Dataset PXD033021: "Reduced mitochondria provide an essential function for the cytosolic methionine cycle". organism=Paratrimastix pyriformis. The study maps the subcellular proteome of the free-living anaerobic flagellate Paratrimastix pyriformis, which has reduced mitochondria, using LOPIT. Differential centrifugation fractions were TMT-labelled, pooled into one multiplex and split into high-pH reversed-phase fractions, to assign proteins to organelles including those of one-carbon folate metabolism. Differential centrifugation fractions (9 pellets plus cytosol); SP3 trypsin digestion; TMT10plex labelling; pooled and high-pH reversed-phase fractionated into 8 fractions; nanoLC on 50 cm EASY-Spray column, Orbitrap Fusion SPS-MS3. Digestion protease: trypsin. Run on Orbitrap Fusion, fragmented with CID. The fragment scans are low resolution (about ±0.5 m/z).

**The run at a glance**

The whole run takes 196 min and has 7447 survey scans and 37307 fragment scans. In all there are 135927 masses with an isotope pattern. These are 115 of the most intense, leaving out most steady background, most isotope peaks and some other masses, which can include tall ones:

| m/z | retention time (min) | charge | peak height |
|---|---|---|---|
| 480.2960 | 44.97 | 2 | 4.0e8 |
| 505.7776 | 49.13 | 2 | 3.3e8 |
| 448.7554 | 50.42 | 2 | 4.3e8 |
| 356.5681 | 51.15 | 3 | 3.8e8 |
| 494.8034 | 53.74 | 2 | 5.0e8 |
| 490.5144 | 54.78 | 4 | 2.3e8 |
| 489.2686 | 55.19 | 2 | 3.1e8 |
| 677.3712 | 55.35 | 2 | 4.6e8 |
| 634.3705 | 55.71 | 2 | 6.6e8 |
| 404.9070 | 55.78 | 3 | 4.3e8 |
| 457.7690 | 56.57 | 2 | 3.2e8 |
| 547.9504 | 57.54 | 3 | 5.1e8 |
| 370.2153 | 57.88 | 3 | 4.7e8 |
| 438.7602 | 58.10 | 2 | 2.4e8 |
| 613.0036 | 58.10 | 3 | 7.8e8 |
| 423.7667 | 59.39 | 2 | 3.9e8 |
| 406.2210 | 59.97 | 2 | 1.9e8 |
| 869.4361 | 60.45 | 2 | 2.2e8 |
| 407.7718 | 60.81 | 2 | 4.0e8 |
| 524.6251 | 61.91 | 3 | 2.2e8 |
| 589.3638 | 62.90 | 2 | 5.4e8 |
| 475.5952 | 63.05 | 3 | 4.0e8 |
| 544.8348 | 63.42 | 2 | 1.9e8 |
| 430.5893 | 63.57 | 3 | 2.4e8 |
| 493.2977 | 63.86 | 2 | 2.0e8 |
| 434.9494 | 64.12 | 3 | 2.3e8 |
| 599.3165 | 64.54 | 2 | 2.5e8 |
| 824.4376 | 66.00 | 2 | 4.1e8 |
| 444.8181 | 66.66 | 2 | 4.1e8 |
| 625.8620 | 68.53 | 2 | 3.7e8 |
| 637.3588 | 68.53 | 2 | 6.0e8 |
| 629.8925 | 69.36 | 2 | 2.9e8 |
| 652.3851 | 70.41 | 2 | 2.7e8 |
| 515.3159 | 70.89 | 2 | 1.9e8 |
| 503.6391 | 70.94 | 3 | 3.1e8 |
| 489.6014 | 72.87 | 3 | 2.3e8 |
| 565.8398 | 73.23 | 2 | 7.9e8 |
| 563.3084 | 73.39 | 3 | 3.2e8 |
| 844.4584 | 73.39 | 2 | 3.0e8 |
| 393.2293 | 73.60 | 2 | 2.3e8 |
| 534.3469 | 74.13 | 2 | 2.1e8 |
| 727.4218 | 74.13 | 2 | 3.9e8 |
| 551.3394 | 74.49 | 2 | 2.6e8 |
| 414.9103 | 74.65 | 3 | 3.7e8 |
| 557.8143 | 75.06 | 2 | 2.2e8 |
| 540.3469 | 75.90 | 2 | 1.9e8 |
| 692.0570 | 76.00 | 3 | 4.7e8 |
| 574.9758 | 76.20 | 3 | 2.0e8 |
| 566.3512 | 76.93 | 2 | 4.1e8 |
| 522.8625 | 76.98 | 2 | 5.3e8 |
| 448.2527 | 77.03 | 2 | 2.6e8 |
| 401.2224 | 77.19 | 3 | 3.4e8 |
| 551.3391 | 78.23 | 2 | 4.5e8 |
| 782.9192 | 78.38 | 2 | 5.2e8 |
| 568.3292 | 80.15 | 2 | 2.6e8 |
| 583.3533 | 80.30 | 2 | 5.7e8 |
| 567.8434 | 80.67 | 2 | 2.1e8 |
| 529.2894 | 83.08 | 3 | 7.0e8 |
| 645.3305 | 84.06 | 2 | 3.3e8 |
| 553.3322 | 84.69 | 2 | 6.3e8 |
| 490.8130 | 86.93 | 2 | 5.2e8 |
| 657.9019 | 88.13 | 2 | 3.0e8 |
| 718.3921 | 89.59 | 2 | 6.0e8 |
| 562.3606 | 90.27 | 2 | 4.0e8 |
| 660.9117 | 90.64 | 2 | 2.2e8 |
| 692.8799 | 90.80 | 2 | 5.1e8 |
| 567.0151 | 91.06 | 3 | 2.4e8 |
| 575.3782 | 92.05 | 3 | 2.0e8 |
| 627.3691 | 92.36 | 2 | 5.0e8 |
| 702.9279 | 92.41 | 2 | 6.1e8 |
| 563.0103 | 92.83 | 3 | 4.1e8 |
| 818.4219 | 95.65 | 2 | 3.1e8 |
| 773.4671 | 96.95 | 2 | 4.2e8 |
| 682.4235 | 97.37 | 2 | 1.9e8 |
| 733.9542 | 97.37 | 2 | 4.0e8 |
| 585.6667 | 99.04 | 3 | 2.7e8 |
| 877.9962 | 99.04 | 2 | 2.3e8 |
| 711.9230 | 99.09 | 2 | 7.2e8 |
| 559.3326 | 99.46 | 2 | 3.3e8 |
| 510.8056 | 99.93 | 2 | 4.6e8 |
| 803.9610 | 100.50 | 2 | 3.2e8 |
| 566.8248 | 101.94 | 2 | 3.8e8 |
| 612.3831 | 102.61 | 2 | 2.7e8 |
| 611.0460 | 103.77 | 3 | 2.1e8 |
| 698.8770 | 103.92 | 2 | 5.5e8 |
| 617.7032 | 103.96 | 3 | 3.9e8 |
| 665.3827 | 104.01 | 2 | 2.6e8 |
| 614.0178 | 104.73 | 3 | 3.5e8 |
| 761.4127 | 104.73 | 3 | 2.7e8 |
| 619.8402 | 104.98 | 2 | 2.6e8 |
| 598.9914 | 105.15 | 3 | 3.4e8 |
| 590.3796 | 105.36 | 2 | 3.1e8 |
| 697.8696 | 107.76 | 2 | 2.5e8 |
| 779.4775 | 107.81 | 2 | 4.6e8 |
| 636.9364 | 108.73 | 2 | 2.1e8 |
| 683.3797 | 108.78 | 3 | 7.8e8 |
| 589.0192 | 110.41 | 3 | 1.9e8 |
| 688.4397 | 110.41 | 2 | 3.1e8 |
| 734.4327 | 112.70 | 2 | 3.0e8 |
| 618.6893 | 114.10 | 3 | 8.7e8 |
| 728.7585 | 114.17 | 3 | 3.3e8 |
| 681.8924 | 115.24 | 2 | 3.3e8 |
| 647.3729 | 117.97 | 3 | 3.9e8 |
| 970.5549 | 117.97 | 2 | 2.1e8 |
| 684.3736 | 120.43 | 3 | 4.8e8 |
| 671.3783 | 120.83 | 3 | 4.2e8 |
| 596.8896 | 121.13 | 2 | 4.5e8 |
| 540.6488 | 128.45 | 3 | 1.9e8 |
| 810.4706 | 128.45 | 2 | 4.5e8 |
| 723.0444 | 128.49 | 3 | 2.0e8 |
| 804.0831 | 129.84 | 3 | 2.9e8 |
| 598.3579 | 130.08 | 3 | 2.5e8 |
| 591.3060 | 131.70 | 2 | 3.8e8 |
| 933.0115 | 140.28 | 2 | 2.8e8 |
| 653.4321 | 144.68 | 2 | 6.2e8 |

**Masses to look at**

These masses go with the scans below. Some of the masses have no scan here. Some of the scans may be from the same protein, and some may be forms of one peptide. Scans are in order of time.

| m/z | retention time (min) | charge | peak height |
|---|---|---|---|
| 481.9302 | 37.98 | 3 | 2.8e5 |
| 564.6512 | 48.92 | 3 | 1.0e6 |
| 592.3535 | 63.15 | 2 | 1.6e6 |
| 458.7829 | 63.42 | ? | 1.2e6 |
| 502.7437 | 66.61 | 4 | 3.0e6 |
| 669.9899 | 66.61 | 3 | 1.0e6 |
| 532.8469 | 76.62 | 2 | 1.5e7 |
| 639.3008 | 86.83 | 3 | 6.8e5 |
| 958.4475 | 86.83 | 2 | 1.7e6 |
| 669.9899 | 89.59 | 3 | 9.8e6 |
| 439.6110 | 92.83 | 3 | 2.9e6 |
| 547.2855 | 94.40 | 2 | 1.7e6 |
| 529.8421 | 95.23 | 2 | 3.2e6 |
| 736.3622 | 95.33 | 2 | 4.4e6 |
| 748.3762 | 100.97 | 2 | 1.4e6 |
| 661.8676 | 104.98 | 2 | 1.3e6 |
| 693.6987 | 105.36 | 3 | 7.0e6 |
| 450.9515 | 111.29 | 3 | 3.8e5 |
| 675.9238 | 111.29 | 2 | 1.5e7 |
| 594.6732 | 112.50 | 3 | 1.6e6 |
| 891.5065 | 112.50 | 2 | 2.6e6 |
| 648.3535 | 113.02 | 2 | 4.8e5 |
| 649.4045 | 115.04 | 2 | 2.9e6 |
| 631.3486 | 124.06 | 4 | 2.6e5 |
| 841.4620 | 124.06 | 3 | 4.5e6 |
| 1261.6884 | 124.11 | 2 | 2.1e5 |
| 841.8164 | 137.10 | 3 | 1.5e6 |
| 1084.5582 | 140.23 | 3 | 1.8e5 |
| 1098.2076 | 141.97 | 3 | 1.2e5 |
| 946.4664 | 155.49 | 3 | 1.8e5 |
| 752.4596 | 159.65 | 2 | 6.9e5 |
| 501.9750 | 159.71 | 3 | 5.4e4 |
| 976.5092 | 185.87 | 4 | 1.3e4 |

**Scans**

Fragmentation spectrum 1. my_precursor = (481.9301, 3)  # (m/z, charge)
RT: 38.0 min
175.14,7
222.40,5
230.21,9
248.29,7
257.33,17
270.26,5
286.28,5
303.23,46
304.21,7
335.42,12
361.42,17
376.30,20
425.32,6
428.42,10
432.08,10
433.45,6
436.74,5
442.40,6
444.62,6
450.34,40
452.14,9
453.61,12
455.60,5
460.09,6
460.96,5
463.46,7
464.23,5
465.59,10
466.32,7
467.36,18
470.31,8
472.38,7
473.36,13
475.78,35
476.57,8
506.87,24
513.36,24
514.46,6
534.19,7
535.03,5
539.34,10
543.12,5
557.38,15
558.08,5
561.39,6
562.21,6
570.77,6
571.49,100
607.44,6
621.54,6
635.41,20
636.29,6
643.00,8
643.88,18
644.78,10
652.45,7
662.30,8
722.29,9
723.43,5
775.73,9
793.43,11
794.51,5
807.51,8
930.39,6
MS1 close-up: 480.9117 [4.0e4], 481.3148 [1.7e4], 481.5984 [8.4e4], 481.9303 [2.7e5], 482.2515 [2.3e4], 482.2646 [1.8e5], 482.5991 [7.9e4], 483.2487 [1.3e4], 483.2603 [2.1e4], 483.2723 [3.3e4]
Hits:
- (tmt)-GRPELTEEQR, confident, 99%
Annotation: b8 2+ 571.49, y2 303.23, parent-H2O 3+ 475.78, b7 2+ 506.87, b9 2+ 635.41, b4 2+ 335.42, y3 432.08, y5 662.30, b4-NH3 652.45, y1 175.14, y4 561.39, b6 2+ 442.40, b2-H2O 425.32

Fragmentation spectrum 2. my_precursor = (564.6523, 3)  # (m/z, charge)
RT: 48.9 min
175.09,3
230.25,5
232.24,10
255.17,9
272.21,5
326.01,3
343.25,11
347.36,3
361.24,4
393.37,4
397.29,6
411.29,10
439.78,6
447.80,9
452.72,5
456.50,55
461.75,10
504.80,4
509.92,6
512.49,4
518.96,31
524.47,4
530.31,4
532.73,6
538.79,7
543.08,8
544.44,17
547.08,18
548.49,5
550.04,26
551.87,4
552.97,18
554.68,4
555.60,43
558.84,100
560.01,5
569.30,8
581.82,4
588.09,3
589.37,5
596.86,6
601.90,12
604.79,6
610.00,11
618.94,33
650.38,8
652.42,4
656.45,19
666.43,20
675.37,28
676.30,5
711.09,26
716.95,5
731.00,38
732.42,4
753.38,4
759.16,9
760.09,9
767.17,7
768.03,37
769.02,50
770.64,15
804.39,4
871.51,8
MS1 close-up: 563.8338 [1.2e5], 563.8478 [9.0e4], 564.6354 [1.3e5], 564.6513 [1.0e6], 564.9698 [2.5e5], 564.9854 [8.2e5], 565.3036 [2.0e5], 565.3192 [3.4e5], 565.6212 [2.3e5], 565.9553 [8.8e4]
Hits:
- (tmt)-RGYSQTNTVIAPR, confident, 99%
Annotation: parent-H2O 3+ 558.84, y4 456.50, y5 555.60, b9 2+ 618.94, b7 2+ 518.96, b10 2+ or b4-H2O 675.37, b11 2+ 711.09, b10-H2O 2+ 666.43, y6 656.45, y7 770.64, y3 343.25, b9-H2O 2+ 610.00, b6 2+ 461.75, b5 2+ 411.29, y2 272.21

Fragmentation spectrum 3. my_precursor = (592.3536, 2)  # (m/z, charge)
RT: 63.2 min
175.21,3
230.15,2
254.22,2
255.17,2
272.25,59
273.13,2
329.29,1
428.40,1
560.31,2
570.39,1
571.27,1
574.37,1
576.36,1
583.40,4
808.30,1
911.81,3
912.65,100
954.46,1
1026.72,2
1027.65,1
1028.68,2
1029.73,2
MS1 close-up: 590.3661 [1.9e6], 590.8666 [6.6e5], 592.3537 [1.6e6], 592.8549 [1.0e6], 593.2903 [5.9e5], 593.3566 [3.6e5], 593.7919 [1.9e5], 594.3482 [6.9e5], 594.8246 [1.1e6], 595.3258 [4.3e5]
Hits:
- (tmt)-VVVQAADPR, likely, 65%
Annotation: b7 912.65, y2 272.25, parent-H2O 2+ 583.40, y1 175.21, y2-NH3 255.17, y2-H2O 254.22, b2 428.40, b1 329.29

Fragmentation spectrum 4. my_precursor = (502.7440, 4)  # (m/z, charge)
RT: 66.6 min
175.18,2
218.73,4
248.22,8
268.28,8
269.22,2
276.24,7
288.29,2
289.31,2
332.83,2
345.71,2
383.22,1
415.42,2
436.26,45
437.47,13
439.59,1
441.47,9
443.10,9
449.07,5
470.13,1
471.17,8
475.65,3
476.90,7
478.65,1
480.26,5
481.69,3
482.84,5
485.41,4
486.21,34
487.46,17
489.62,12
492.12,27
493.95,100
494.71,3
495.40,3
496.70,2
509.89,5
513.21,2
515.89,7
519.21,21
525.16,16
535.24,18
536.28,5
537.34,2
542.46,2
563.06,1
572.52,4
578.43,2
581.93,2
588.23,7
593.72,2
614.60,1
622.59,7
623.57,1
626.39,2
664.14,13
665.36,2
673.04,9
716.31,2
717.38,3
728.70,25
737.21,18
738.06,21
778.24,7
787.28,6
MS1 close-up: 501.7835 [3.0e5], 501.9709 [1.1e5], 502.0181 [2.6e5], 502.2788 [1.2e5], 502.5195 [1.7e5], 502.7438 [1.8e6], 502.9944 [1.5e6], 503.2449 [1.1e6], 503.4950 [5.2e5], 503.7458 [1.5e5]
Hits:
- (tmt)-LDHGNFSWGTEVC(cam)TR, confident, 98%
Annotation: y3 436.26, y4 535.24, b11 2+ 737.21, y5 or b10-H2O 2+ 664.14, b10 2+ 673.04, y2 276.24, y4 isotope 536.28

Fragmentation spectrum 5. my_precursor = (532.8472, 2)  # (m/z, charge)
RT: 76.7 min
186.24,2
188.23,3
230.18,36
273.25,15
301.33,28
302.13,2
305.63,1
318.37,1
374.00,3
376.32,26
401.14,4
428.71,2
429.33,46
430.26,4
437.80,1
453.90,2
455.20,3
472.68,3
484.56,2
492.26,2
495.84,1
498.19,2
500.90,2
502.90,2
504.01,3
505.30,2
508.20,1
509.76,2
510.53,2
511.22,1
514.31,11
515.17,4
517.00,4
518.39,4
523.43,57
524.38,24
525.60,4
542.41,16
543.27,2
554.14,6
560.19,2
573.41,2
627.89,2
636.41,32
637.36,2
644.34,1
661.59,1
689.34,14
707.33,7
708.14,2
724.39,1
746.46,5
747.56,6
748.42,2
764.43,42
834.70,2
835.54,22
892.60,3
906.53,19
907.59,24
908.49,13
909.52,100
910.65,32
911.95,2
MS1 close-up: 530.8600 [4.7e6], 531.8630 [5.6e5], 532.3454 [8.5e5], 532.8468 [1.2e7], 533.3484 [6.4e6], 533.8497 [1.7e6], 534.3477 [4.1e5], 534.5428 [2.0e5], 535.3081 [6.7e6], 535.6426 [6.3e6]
Hits: unassigned

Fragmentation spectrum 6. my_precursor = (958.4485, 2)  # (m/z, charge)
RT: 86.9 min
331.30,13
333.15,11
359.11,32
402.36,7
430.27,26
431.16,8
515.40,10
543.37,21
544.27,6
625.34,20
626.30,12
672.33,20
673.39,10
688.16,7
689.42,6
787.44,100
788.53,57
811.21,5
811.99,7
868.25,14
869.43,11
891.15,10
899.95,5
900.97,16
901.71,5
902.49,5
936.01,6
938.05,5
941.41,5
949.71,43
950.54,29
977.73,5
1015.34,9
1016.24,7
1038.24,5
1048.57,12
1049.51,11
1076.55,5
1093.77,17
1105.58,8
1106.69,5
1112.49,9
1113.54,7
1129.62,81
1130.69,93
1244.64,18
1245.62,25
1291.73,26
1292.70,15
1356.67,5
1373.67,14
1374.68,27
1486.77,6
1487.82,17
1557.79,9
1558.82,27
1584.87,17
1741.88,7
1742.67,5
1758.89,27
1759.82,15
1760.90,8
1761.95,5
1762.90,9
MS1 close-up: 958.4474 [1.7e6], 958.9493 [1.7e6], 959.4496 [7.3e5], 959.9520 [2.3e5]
Hits:
- (tmt)-EAIEDNFGGEYESAR, confident, 99%
Annotation: b5 787.44, y10 1129.62, b5 isotope 788.53, parent-H2O 2+ 949.71, b1 359.11, b2 430.27, b10 1291.73, b3 543.37, y5 625.34, b4 672.33, y11 1244.64, b10 isotope 1292.70, y12 1373.67, y8 868.25, a1 331.30, b7 1048.57, y3 333.15, b4 isotope 673.39, a3 515.40, y14 1557.79, y10-NH3 1112.49, y9 1015.34, b2 isotope 431.16, b8 1105.58, a2 402.36, y10-NH3 isotope 1113.54, b14 1741.88, y9 isotope 1016.24, y13 1486.77, b3 isotope 544.27, b6 901.71, y12-NH3 1356.67, b8 isotope 1106.69, y7 811.21

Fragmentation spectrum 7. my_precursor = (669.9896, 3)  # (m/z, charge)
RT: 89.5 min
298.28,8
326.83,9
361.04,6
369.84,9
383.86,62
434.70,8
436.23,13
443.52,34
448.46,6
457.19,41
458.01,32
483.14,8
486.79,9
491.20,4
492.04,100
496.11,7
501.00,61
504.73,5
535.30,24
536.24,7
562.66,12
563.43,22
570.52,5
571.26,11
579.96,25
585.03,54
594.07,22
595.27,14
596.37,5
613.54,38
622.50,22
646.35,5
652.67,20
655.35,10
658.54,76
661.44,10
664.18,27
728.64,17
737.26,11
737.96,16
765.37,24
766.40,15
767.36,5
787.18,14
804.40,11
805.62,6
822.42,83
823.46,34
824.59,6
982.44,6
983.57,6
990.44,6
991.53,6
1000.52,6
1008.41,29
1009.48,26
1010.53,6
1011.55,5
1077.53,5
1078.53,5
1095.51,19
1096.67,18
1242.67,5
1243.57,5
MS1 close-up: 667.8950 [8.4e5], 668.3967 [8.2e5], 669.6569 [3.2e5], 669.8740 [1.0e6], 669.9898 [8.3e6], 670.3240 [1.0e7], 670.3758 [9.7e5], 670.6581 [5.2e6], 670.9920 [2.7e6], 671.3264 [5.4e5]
Same neutral mass as scan 4, in a different charge state, but 23 min later. Recurring here: scan 4's b11 2+, y3 and y4.
Hits:
- (tmt)-LDHGNFSWGTEVC(cam)TR, confident, 99%
Annotation: y7 822.42, b5 2+ 383.86, b7 2+ 501.00, b8-H2O 2+ 585.03, b6 2+ 457.19, y7 isotope 823.46, y8 1008.41, y4 535.30, y6 765.37, b8 2+ 594.07, b9 2+ 622.50, y9 1095.51, b12 2+ 787.18, y3 436.23, y7-H2O 804.40, b11 2+ 737.26, b4 2+ 326.83, b3 2+ 298.28, y4 isotope 536.24, b7-NH3 983.57, b7 1000.52, y8-H2O 990.44, b7-H2O 982.44, y9-NH3 1078.53, b9 1243.57, y5-H2O 646.35, y8 2+ 504.73, y9-H2O 1077.53, y10 1242.67

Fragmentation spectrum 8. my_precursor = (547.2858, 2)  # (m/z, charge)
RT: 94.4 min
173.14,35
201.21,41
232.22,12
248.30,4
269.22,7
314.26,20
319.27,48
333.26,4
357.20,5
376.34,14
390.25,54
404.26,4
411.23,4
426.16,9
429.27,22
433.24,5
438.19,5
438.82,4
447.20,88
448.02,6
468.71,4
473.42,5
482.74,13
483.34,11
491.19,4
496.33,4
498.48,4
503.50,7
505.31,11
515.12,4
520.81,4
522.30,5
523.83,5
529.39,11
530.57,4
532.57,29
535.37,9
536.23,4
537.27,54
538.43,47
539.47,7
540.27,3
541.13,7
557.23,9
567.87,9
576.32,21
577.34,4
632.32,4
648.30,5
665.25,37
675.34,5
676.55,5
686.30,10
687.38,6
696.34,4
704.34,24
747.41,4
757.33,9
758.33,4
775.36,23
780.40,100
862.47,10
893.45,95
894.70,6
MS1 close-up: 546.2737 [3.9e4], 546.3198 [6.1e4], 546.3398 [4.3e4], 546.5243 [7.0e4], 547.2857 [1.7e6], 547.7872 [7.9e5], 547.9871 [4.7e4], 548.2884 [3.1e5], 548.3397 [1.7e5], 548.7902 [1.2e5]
Hits:
- SLLDQFASGR, confident, 99%
Annotation: y7 780.40, y8 893.45, y8 2+ 447.20, y4 390.25, y5 537.27, y3 319.27, b2 201.21, y6 665.25, a2 173.14, b6 704.34, b7 775.36, b4 429.27, b3 314.26, y2 232.22, b8 862.47, b6-H2O 686.30, b5 557.23, b7-H2O 757.33, y5 2+ 269.22, y6-NH3 648.30, y6 2+ 333.26, b4-H2O 411.23, a7 747.41

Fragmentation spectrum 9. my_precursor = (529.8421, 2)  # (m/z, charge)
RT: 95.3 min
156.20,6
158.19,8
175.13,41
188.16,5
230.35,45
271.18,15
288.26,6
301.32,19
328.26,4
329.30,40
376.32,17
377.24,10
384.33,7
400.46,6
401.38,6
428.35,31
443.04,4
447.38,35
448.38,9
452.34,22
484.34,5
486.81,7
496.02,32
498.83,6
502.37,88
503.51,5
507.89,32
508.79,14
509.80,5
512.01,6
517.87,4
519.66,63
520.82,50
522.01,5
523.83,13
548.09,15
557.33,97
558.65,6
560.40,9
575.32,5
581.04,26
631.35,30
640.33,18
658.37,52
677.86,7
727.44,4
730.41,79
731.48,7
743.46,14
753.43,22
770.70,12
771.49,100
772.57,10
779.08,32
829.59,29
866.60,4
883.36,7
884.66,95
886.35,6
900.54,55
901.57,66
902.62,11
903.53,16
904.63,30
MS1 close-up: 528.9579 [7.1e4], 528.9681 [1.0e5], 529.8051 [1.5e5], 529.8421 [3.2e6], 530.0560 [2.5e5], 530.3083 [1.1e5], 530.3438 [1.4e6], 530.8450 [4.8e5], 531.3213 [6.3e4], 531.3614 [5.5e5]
Hits:
- (tmt)-VVETLLR, probable, 95%
Annotation: b5 771.49, b3 557.33, b6 884.66, y4 502.37, y6 730.41, b4 658.37, y1 175.13, b1 329.30, b2 428.35, y5 631.35, b5-H2O 753.43, a1 301.32, b4-H2O 640.33, y2-NH3 271.18, a5 743.46, b5 isotope 772.57, y1-NH3 158.19, y3-NH3 384.33, y6 isotope 731.48, y3 401.38, y2 288.26, a2 400.46, y4 isotope 503.51, y4-H2O 484.34, b6-H2O 866.60

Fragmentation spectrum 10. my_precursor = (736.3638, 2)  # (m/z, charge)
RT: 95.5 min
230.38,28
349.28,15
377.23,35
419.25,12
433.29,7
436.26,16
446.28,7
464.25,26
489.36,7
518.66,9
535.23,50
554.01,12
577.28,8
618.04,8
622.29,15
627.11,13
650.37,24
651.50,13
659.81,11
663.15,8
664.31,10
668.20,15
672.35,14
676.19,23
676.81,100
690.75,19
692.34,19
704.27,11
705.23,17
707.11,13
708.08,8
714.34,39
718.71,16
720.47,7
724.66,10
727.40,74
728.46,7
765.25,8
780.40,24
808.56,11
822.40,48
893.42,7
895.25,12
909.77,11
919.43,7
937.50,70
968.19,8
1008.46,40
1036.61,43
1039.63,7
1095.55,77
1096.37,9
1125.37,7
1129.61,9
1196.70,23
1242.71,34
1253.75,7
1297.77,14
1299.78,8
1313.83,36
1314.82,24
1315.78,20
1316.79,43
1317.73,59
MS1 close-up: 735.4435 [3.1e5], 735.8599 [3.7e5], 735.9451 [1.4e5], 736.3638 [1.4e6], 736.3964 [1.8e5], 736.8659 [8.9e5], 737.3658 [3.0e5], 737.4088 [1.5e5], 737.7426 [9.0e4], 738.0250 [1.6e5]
Against scan 7, this peptide measures about 536.23 Da lighter. Recurring here: that scan's y4, y6, y7, y8 and y9. Moved by the same mass: scan 7's b7 to 464.25 (b2 here).
Hits:
- (tmt)-FSWGTEVC(cam)TR, confident, 99%
Annotation: y9 1095.55, parent-H2O 2+ 727.40, b6 937.50, y4 535.23, y7 822.40, b7 1036.61, y8 1008.46, b1 377.23, b2 464.25, b3 650.37, a5 780.40, b8 1196.70, y3 or a2 436.26, a3 622.29, a1 349.28, b9 1297.77, b3 isotope 651.50, y3-NH3 419.25, b5 808.56, y5 664.31, y9 isotope 1096.37, y6 765.25, b2-H2O 446.28, b6-H2O 919.43

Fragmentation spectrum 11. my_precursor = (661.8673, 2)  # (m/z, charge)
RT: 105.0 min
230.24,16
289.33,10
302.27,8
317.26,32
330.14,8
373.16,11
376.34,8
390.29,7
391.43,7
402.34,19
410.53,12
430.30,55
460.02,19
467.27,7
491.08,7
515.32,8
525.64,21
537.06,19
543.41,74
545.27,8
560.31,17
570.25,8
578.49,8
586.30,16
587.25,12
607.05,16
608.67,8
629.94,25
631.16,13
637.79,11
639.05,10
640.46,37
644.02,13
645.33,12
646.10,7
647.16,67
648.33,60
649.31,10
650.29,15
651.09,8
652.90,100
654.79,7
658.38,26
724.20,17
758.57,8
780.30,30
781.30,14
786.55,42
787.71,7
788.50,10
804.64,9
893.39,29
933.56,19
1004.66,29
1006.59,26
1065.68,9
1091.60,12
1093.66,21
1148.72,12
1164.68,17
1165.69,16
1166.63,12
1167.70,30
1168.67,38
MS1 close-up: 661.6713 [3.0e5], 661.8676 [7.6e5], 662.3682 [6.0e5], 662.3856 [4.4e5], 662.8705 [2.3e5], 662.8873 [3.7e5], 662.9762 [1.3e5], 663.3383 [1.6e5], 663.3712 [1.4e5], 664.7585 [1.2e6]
Against scan 8, the neutral mass is about 229.16 Da heavier. The peaks in common include scan 8's y4, y7 and y8. Shifted by that mass: scan 8's b2 to 430.30, b3 to 543.41, b4 to 658.38, b5 to 786.55, b6 to 933.56.
Hits:
- (tmt)-SLLDQFASGR, confident, 99%
Annotation: parent-H2O 2+ 652.90, b3 543.41, b2 430.30, b5 786.55, b4-H2O 640.46, b1 317.26, y7 780.30, y8 893.39, b7 1004.66, b4 658.38, y9 1006.59, b6 933.56, a2 402.34, y7 isotope 781.30, b8 1091.60, b9 1148.72, a1 289.33, a3 515.32, y3-NH3 302.27, b5 isotope 787.71, y4 390.29

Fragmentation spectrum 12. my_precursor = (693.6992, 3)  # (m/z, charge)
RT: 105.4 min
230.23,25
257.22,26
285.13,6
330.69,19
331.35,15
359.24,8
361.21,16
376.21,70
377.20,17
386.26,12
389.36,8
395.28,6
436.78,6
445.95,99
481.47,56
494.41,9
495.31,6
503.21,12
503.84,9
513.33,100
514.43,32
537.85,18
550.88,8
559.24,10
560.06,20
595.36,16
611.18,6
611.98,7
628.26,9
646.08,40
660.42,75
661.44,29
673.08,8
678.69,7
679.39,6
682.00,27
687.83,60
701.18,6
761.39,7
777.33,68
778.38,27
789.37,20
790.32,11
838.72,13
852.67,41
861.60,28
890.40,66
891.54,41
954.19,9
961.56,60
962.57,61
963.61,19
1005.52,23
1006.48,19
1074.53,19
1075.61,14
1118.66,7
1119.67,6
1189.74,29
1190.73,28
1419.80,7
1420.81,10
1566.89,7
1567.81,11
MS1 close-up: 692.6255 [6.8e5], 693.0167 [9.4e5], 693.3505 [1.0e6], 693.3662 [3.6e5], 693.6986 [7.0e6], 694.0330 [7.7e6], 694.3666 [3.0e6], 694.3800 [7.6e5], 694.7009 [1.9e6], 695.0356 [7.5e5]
Hits:
- (tmt)-EAESMIALDTEFHK(tmt), confident, 99%
Annotation: y2 513.33, y5 2+ or b6 2+ 445.95, y3 660.42, y1 376.21, b5 777.33, y5 or b6 890.40, b7 961.56, parent-H2O 3+ 687.83, b7 2+ 481.47, b13 2+ 852.67, b10 2+ 646.08, y2 isotope 514.43, y3 isotope 661.44, y8 or b9 1189.74, b5 isotope 778.38, y2 2+ 257.22, y6 1005.52, y7 2+ 560.06, y4 789.37, y3 2+ 330.69, b8 1074.53, y6 isotope 1006.48, b8 2+ 537.85, y1 isotope 377.20, y8 2+ or b9 2+ 595.36, b8 isotope 1075.61, y6 2+ 503.21, y4 isotope 790.32, b3 559.24, b4-H2O 628.26, b5 2+ 389.36, y11 2+ 761.39, b12 1566.89, y7 1118.66, b11 1419.80, y4 2+ 395.28, b11-H2O 2+ 701.18

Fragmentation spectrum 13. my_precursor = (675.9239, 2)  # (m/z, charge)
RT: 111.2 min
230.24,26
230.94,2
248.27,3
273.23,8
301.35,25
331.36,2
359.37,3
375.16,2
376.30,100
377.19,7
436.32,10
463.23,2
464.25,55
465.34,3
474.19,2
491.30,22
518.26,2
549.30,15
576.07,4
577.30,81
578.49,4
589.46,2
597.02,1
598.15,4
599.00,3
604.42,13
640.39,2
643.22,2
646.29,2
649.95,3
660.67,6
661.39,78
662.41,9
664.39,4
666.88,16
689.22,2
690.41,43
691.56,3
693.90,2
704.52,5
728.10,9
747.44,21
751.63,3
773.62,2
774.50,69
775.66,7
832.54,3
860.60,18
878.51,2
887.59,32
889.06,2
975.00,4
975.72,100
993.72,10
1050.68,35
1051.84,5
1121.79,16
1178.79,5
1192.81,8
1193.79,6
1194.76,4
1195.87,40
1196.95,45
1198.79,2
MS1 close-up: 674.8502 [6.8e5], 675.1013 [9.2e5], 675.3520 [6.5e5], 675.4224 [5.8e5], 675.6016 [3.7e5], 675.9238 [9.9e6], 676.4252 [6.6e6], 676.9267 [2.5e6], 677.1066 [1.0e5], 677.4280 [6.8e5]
Hits:
- (tmt)-AYILGLDK(tmt), confident, 99%
Annotation: y1 376.30, b7 975.72, b3 577.30, y4 661.39, y5 774.50, b2 464.25, b4 690.41, y7 1050.68, y6 887.59, b1 301.35, y2 491.30, b5 747.44, b6 860.60, parent-H2O 2+ 666.88, a3 549.30, y3 604.42, a2 436.32, y4 isotope 662.41, a1 273.23, y1 isotope 377.19, y5 isotope 775.66, y7 isotope 1051.84, b3 isotope 578.49, a6 832.54, b2 isotope 465.34, y1-NH3 359.37, b4 isotope 691.56, y4 2+ 331.36

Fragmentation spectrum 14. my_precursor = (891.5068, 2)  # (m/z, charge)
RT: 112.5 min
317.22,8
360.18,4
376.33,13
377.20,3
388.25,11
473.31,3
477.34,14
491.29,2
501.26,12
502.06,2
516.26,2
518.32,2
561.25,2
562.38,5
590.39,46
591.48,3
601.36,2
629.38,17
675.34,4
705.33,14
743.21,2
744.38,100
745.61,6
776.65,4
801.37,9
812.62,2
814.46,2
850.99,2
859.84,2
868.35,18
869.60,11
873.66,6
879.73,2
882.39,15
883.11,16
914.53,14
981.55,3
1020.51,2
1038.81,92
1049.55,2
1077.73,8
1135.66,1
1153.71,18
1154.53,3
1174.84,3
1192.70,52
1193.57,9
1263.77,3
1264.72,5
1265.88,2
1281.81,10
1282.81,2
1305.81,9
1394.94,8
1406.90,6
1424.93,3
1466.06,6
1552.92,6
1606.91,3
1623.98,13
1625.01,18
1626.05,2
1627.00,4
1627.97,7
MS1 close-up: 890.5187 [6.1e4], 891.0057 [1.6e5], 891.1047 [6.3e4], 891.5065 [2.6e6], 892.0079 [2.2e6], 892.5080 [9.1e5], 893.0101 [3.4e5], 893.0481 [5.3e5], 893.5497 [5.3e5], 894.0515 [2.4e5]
Hits:
- (tmt)-SALQDGLYDITK(tmt), confident, 99%
Annotation: b5 744.38, y7 1038.81, b9 1192.70, y3 590.39, y8 1153.71, y5 868.35, b4 629.38, parent-H2O 2+ 882.39, y2 477.34, b7 914.53, y4 705.33, y1 376.33, b3 501.26, b2 388.25, y9 1281.81, b10 1305.81, b6 801.37, b9 isotope 1193.57, y10 1394.94, b8 1077.73, b1 317.22, b11 1406.90, y9-NH3 1264.72, a2 360.18, a3 473.31, y3 isotope 591.48, y8 isotope 1154.53, y9-H2O 1263.77, y1 isotope 377.20, y6 981.55, a4 601.36, y6 2+ 491.29, y9-NH3 isotope 1265.88, y9 isotope 1282.81, y8-H2O 1135.66

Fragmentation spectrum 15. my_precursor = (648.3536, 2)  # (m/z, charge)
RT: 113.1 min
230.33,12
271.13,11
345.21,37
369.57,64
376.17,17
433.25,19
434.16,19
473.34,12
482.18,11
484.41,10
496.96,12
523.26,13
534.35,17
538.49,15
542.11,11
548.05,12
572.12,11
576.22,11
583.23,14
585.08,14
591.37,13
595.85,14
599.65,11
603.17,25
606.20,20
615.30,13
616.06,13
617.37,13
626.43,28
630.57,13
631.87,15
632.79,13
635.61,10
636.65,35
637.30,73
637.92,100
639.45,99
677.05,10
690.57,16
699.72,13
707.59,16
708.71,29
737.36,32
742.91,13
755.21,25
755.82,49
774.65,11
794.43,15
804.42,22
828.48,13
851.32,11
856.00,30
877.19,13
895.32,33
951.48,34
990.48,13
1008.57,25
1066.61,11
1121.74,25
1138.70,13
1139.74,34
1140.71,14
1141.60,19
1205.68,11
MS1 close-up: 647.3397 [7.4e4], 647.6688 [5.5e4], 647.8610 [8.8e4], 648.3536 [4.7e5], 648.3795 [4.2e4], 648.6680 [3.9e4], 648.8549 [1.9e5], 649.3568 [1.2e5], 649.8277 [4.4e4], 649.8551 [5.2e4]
Hits:
- (tmt)-DFNMGTLLR, confident, 98%
Annotation: parent-H2O 2+ 639.45, b1 345.21, y8 951.48, b6 895.32, b4 737.36, b7 1008.57, y7 804.42, b3 606.20, b5 794.43, b7-H2O 990.48, y2-NH3 or y5-H2O 2+ 271.13

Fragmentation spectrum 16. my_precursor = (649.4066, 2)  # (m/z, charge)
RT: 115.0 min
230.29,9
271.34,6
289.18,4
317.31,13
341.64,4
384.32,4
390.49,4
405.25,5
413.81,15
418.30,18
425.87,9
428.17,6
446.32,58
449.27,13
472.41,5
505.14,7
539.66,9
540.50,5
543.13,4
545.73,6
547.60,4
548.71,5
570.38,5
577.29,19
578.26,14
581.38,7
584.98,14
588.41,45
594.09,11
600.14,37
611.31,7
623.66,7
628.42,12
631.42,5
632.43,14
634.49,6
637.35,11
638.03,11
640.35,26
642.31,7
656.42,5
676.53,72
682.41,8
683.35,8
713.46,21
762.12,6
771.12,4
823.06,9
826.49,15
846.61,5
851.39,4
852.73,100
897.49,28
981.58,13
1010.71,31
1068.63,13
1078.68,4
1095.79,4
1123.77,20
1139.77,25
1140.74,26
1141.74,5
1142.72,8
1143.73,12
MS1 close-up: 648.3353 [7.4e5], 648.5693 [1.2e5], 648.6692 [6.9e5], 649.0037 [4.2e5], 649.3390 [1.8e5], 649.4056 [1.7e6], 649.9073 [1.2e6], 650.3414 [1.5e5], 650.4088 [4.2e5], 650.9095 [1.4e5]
Hits:
- (tmt)-SEPIGLALLR, confident, 99%
Annotation: y8 852.73, b2 446.32, b8 1010.71, b7 897.49, parent-H2O 2+ 640.35, b5 713.46, b9 1123.77, a2 418.30, b6 826.49, b1 317.31, y9 981.58, a4 628.42, b2-H2O 428.17, y2-NH3 271.34, y4 472.41, b4 656.42, a9 1095.79, a1 289.18, y3-NH3 384.32

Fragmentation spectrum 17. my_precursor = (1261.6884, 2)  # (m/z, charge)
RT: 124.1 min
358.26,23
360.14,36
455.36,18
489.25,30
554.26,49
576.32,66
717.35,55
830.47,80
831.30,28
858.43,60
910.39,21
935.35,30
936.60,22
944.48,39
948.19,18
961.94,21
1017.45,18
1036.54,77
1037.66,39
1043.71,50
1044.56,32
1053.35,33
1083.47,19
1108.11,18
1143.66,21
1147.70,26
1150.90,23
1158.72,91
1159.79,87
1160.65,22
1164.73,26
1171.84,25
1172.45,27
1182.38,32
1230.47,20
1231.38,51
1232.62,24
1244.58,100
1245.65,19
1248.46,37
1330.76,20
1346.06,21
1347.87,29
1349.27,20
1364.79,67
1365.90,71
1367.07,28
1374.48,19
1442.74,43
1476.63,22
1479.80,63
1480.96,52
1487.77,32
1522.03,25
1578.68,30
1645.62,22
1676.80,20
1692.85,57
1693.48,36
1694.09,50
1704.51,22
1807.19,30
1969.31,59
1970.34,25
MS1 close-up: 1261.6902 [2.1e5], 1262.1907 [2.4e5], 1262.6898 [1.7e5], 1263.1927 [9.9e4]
Hits:
- (tmt)-QPVYLNVDTNLTGGNMSIK(tmt), confident, 99%
Annotation: b8 1158.72, b5 830.47, y8 1036.54, y11 isotope 1365.90, y11 1364.79, y3 576.32, y12 1479.80, y14 1692.85, b4 717.35, y12 isotope 1480.96, b7 1043.71, b3 554.26, y8 isotope 1037.66, b6 944.48, b7 isotope 1044.56, y2 489.25, y13 1578.68, y7 935.35, b5 isotope 831.30, b1 or y1-H2O 358.26, b2 455.36

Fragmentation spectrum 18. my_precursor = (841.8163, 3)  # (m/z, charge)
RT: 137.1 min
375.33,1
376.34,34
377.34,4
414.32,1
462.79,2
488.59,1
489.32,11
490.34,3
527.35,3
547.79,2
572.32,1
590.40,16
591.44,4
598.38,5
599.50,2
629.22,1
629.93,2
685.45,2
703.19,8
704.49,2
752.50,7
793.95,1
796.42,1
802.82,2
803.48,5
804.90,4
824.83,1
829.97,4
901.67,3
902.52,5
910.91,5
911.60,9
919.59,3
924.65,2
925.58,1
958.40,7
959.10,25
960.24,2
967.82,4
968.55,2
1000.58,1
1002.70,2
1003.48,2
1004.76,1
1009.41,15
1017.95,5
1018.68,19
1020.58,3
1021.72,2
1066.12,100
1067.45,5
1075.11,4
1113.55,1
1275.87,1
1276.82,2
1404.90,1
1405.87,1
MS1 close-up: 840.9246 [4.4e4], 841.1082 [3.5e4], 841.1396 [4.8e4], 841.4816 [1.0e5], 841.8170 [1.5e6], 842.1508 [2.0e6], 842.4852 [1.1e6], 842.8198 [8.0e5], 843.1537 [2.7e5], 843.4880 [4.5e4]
Hits:
- (tmt)-LALAPTGASTYEVTDTLTIK(tmt), confident, 99%
Annotation: y1 376.34, y3 590.40, b18-H2O 2+ or b18-NH3 2+ 1009.41, y2 489.32, b13 2+ 752.50, b17-H2O 2+ 958.40, b4 598.38, b18 2+ 1017.95, b16 2+ 910.91, y1 isotope 377.34, y3 isotope 591.44, y6 919.59, y7 1020.58, y2 isotope 490.34, b3 527.35, b8 924.65, b4 isotope 599.50, y7 isotope 1021.72, b8 isotope 925.58

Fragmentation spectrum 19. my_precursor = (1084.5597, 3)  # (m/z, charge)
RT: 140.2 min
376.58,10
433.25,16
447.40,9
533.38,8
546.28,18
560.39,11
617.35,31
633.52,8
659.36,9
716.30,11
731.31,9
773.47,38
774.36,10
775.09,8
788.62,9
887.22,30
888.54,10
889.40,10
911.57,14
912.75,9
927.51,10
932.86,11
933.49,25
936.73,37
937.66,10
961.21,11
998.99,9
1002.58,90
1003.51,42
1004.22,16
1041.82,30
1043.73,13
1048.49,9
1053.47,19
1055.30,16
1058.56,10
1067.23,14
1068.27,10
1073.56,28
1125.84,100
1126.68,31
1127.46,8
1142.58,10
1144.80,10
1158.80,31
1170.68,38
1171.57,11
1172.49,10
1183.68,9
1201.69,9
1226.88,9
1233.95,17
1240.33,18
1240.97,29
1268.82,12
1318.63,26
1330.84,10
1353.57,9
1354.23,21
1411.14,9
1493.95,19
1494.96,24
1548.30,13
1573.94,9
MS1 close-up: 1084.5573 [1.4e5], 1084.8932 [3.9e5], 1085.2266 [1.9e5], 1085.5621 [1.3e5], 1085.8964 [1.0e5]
Hits:
- (tmt)-GC(cam)IVEVDPAPYAAWYEQHYGVALGK(tmt), confident, 99%
Annotation: y18 2+ 1125.84, b7 1002.58, b7 isotope 1003.51, b9 1170.68, y6 773.47, y7 936.73, b18 2+ 1158.80, y4 617.35, y16 2+ 1041.82, y8 1073.56, b21 2+ 1318.63, y11 1493.95, y3 546.28, b19 2+ 1240.33, y2 433.25, y14 2+ 911.57, b20 2+ 1268.82, b3 560.39, b9 isotope 1171.57, y5 716.30, y7 isotope 937.66, y6 isotope 774.36, a9 1142.58, y10 1330.84, b4 659.36, y9 1201.69, b22 2+ 1353.57

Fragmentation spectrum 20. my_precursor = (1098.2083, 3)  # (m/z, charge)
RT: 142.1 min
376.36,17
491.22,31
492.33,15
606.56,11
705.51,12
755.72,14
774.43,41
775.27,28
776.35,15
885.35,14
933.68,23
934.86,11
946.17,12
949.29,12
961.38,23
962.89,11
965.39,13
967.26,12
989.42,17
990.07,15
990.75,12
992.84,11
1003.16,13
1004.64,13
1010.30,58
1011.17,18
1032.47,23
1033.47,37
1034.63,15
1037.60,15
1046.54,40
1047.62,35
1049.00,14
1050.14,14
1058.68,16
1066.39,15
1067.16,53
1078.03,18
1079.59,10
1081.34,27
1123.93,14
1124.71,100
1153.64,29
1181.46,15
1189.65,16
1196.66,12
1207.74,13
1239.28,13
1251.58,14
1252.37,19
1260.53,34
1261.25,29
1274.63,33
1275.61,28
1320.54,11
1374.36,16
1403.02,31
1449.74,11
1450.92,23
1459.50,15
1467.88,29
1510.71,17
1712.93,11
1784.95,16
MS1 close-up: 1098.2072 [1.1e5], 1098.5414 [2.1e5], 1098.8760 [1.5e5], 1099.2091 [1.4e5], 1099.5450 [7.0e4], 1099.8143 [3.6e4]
Hits:
- (tmt)-MVNMIDVC(cam)QEYVAHVLDGSQPADDK(tmt), confident, 99%
Annotation: b15 2+ 1010.30, y5 774.43, y8 1046.54, b20 2+ 1260.53, y10 1274.63, y2 491.22, y10 isotope 1275.61, b6 933.68, b7 1032.47, y1 376.36, y12 1510.71, y7 989.42, b24 2+ 1459.50, b16 2+ 1066.39, b17 2+ 1123.93, y12 2+ 755.72, a7 1004.64, b4 705.51, b6 isotope 934.86, b10 1449.74, b9 1320.54, y3 606.56

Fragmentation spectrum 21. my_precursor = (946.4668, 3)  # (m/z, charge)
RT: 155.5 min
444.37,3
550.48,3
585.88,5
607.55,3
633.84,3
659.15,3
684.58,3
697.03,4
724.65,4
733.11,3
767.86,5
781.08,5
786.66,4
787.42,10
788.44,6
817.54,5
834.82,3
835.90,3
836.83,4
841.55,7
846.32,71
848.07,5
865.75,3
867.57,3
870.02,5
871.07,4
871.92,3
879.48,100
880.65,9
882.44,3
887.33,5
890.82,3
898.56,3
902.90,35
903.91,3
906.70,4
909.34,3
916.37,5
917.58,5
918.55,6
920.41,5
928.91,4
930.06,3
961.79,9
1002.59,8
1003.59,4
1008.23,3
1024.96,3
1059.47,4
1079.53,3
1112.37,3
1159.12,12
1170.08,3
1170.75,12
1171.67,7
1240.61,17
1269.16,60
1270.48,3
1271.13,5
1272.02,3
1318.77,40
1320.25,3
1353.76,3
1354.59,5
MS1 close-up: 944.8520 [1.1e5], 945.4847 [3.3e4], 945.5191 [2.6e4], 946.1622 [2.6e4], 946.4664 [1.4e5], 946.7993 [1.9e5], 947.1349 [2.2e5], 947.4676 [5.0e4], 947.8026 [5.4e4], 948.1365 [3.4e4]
Compared with scan 19, this peptide measures about 414.28 Da lighter. Shared peaks include that scan's b7, b9 and b22 2+. Moved by the same mass, divided by the ion's charge: scan 19's y9 to 787.42 (y7 here), y10 to 916.37 (y8 here), y11 to 1079.53 (y9 here), y18 2+ to 918.55 (y16 2+ here).
Hits:
- (tmt)-GC(cam)IVEVDPAPYAAWYEQHYGVAL, probable, 90%
Annotation: b9 1170.75, y7 787.42, b15 2+ 961.79, b7 1002.59, b9 isotope 1171.67, y16 2+ 918.55, y8 916.37, y15 2+ 870.02, b7 isotope 1003.59, y9 1079.53, b22 2+ 1353.76

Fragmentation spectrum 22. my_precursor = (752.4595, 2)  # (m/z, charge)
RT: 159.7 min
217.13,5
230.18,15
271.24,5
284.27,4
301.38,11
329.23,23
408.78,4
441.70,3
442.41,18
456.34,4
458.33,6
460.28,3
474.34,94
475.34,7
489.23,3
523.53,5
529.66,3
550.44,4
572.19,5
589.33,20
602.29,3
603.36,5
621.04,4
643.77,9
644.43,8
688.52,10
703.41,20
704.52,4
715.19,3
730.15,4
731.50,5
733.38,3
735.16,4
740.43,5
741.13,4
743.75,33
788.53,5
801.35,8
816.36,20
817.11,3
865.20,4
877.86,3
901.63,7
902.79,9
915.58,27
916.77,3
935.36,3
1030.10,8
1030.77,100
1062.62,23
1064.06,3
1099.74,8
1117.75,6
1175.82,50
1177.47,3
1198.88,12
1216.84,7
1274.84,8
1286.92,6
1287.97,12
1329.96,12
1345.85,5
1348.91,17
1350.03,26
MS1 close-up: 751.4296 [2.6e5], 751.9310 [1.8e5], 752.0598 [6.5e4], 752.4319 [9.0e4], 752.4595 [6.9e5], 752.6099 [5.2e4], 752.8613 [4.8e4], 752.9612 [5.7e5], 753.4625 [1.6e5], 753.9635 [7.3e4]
Hits:
- (tmt)-VLFNIVDSVIR, confident, 99%
Annotation: b7 1030.77, y4 474.34, y10 1175.82, parent-H2O 2+ 743.75, y8 or b6 915.58, y9 1062.62, b1 329.23, y5 or b3 589.33, b5 816.36, b4 703.41, b2 442.41, b10 1329.96, b9-H2O 1198.88, a1 301.38, y6 688.52, b8-H2O 1099.74, b9 1216.84, y4 isotope 475.34, b8 1117.75, a5 788.53, y2-NH3 271.24, b4 isotope 704.52, y4-H2O 456.34

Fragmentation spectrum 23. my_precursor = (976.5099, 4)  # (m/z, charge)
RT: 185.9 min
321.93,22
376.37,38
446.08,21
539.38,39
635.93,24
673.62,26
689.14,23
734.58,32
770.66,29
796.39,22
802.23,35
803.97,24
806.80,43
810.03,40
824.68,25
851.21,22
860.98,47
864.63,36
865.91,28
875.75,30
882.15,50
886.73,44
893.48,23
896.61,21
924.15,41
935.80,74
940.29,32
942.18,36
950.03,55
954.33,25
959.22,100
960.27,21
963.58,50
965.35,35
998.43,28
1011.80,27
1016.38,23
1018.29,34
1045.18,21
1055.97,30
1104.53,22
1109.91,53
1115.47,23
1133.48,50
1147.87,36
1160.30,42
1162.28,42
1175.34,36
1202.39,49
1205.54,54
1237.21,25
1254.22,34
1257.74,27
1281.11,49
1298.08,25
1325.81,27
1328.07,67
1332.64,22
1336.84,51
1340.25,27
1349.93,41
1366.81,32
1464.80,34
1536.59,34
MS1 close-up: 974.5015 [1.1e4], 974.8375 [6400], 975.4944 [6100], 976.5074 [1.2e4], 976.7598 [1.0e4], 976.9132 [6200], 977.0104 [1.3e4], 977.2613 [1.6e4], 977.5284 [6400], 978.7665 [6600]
Hits: no reliable match

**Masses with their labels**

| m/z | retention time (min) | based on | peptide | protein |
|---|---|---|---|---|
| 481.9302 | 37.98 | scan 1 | (tmt)-GRPELTEEQR | Cell division control protein 31 (A0ABQ8UY08) |
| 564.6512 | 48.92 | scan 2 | (tmt)-RGYSQTNTVIAPR | Polysaccharide biosynthesis domain-containing protein (A0ABQ8UM80) |
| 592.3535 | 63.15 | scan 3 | (tmt)-VVVQAADPR (uncertain) | Polysaccharide biosynthesis domain-containing protein (A0ABQ8UM80), if the peptide is right |
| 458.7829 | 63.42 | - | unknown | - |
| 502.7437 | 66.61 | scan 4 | (tmt)-LDHGNFSWGTEVC(cam)TR | 40S ribosomal protein S8 (A0ABQ8UH82) |
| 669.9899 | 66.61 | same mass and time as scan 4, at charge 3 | (tmt)-LDHGNFSWGTEVC(cam)TR | 40S ribosomal protein S8 (A0ABQ8UH82) |
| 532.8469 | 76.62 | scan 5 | unknown | - |
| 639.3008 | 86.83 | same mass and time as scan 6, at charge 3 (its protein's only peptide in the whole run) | (tmt)-EAIEDNFGGEYESAR | Ubiquitin carboxyl-terminal hydrolase (A0ABQ8U851) (rests on one peptide) |
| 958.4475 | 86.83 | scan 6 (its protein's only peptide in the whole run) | (tmt)-EAIEDNFGGEYESAR | Ubiquitin carboxyl-terminal hydrolase (A0ABQ8U851) (rests on one peptide) |
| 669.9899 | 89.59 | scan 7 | (tmt)-LDHGNFSWGTEVC(cam)TR | 40S ribosomal protein S8 (A0ABQ8UH82) |
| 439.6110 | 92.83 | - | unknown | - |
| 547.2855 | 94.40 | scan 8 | SLLDQFASGR | 40S ribosomal protein S8 (A0ABQ8UH82) |
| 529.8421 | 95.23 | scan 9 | (tmt)-VVETLLR | Nucleoporin protein Ndc1-Nup (A0ABQ8UEA3) |
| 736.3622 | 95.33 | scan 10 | (tmt)-FSWGTEVC(cam)TR | 40S ribosomal protein S8 (A0ABQ8UH82) |
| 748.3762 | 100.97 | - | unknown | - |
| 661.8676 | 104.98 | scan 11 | (tmt)-SLLDQFASGR | 40S ribosomal protein S8 (A0ABQ8UH82) |
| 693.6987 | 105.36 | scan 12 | (tmt)-EAESMIALDTEFHK(tmt) | Eukaryotic translation initiation factor 3 subunit F (A0ABQ8UM62) |
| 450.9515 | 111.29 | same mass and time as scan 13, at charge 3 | (tmt)-AYILGLDK(tmt) | Eukaryotic translation initiation factor 3 subunit F (A0ABQ8UM62) |
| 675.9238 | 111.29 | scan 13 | (tmt)-AYILGLDK(tmt) | Eukaryotic translation initiation factor 3 subunit F (A0ABQ8UM62) |
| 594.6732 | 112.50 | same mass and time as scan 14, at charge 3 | (tmt)-SALQDGLYDITK(tmt) | Nucleoporin protein Ndc1-Nup (A0ABQ8UEA3) |
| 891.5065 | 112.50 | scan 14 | (tmt)-SALQDGLYDITK(tmt) | Nucleoporin protein Ndc1-Nup (A0ABQ8UEA3) |
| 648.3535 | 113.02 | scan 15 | (tmt)-DFNMGTLLR | Polysaccharide biosynthesis domain-containing protein (A0ABQ8UM80) |
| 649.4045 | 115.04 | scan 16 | (tmt)-SEPIGLALLR | Nucleoporin protein Ndc1-Nup (A0ABQ8UEA3) |
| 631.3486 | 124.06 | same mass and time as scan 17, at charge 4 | (tmt)-QPVYLNVDTNLTGGNMSIK(tmt) | Eukaryotic translation initiation factor 3 subunit F (A0ABQ8UM62) |
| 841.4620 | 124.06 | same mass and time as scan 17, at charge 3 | (tmt)-QPVYLNVDTNLTGGNMSIK(tmt) | Eukaryotic translation initiation factor 3 subunit F (A0ABQ8UM62) |
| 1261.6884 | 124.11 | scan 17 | (tmt)-QPVYLNVDTNLTGGNMSIK(tmt) | Eukaryotic translation initiation factor 3 subunit F (A0ABQ8UM62) |
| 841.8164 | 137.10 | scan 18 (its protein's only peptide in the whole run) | (tmt)-LALAPTGASTYEVTDTLTIK(tmt) | Heat shock protein 40 (A0ABQ8USC3) (rests on one peptide) |
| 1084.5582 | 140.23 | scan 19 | (tmt)-GC(cam)IVEVDPAPYAAWYEQHYGVALGK(tmt) | 40S ribosomal protein S8 (A0ABQ8UH82) |
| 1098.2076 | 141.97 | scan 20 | (tmt)-MVNMIDVC(cam)QEYVAHVLDGSQPADDK(tmt) | Eukaryotic translation initiation factor 3 subunit F (A0ABQ8UM62) |
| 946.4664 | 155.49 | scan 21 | (tmt)-GC(cam)IVEVDPAPYAAWYEQHYGVAL | 40S ribosomal protein S8 (A0ABQ8UH82) |
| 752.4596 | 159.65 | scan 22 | (tmt)-VLFNIVDSVIR | Eukaryotic translation initiation factor 3 subunit F (A0ABQ8UM62) |
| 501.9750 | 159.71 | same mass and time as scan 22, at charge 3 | (tmt)-VLFNIVDSVIR | Eukaryotic translation initiation factor 3 subunit F (A0ABQ8UM62) |
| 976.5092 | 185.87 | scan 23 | unknown | - |

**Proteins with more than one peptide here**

- Scans 2 and 15: 2 peptides of Polysaccharide biosynthesis domain-containing protein (PAPYR_4281, A0ABQ8UM80). These scans cover residues 152-160 and 165-177 of its 202 residues. Scan 3 may belong here too.
- Scans 4, 7, 8, 10, 11, 19 and 21: 5 peptides of 40S ribosomal protein S8 (PAPYR_8712, A0ABQ8UH82). These scans cover residues 60-74, 99-123 and 165-174 of its 214 residues.
- Scans 9, 14 and 16: 3 peptides of Nucleoporin protein Ndc1-Nup (PAPYR_6953, A0ABQ8UEA3). These scans cover residues 709-718, 810-816 and 883-894 of its 922 residues.
- Scans 12, 13, 17, 20 and 22: 5 peptides of Eukaryotic translation initiation factor 3 subunit F (PAPYR_5136, A0ABQ8UM62). These scans cover residues 505-515, 549-562, 605-631 and 689-713 of its 767 residues.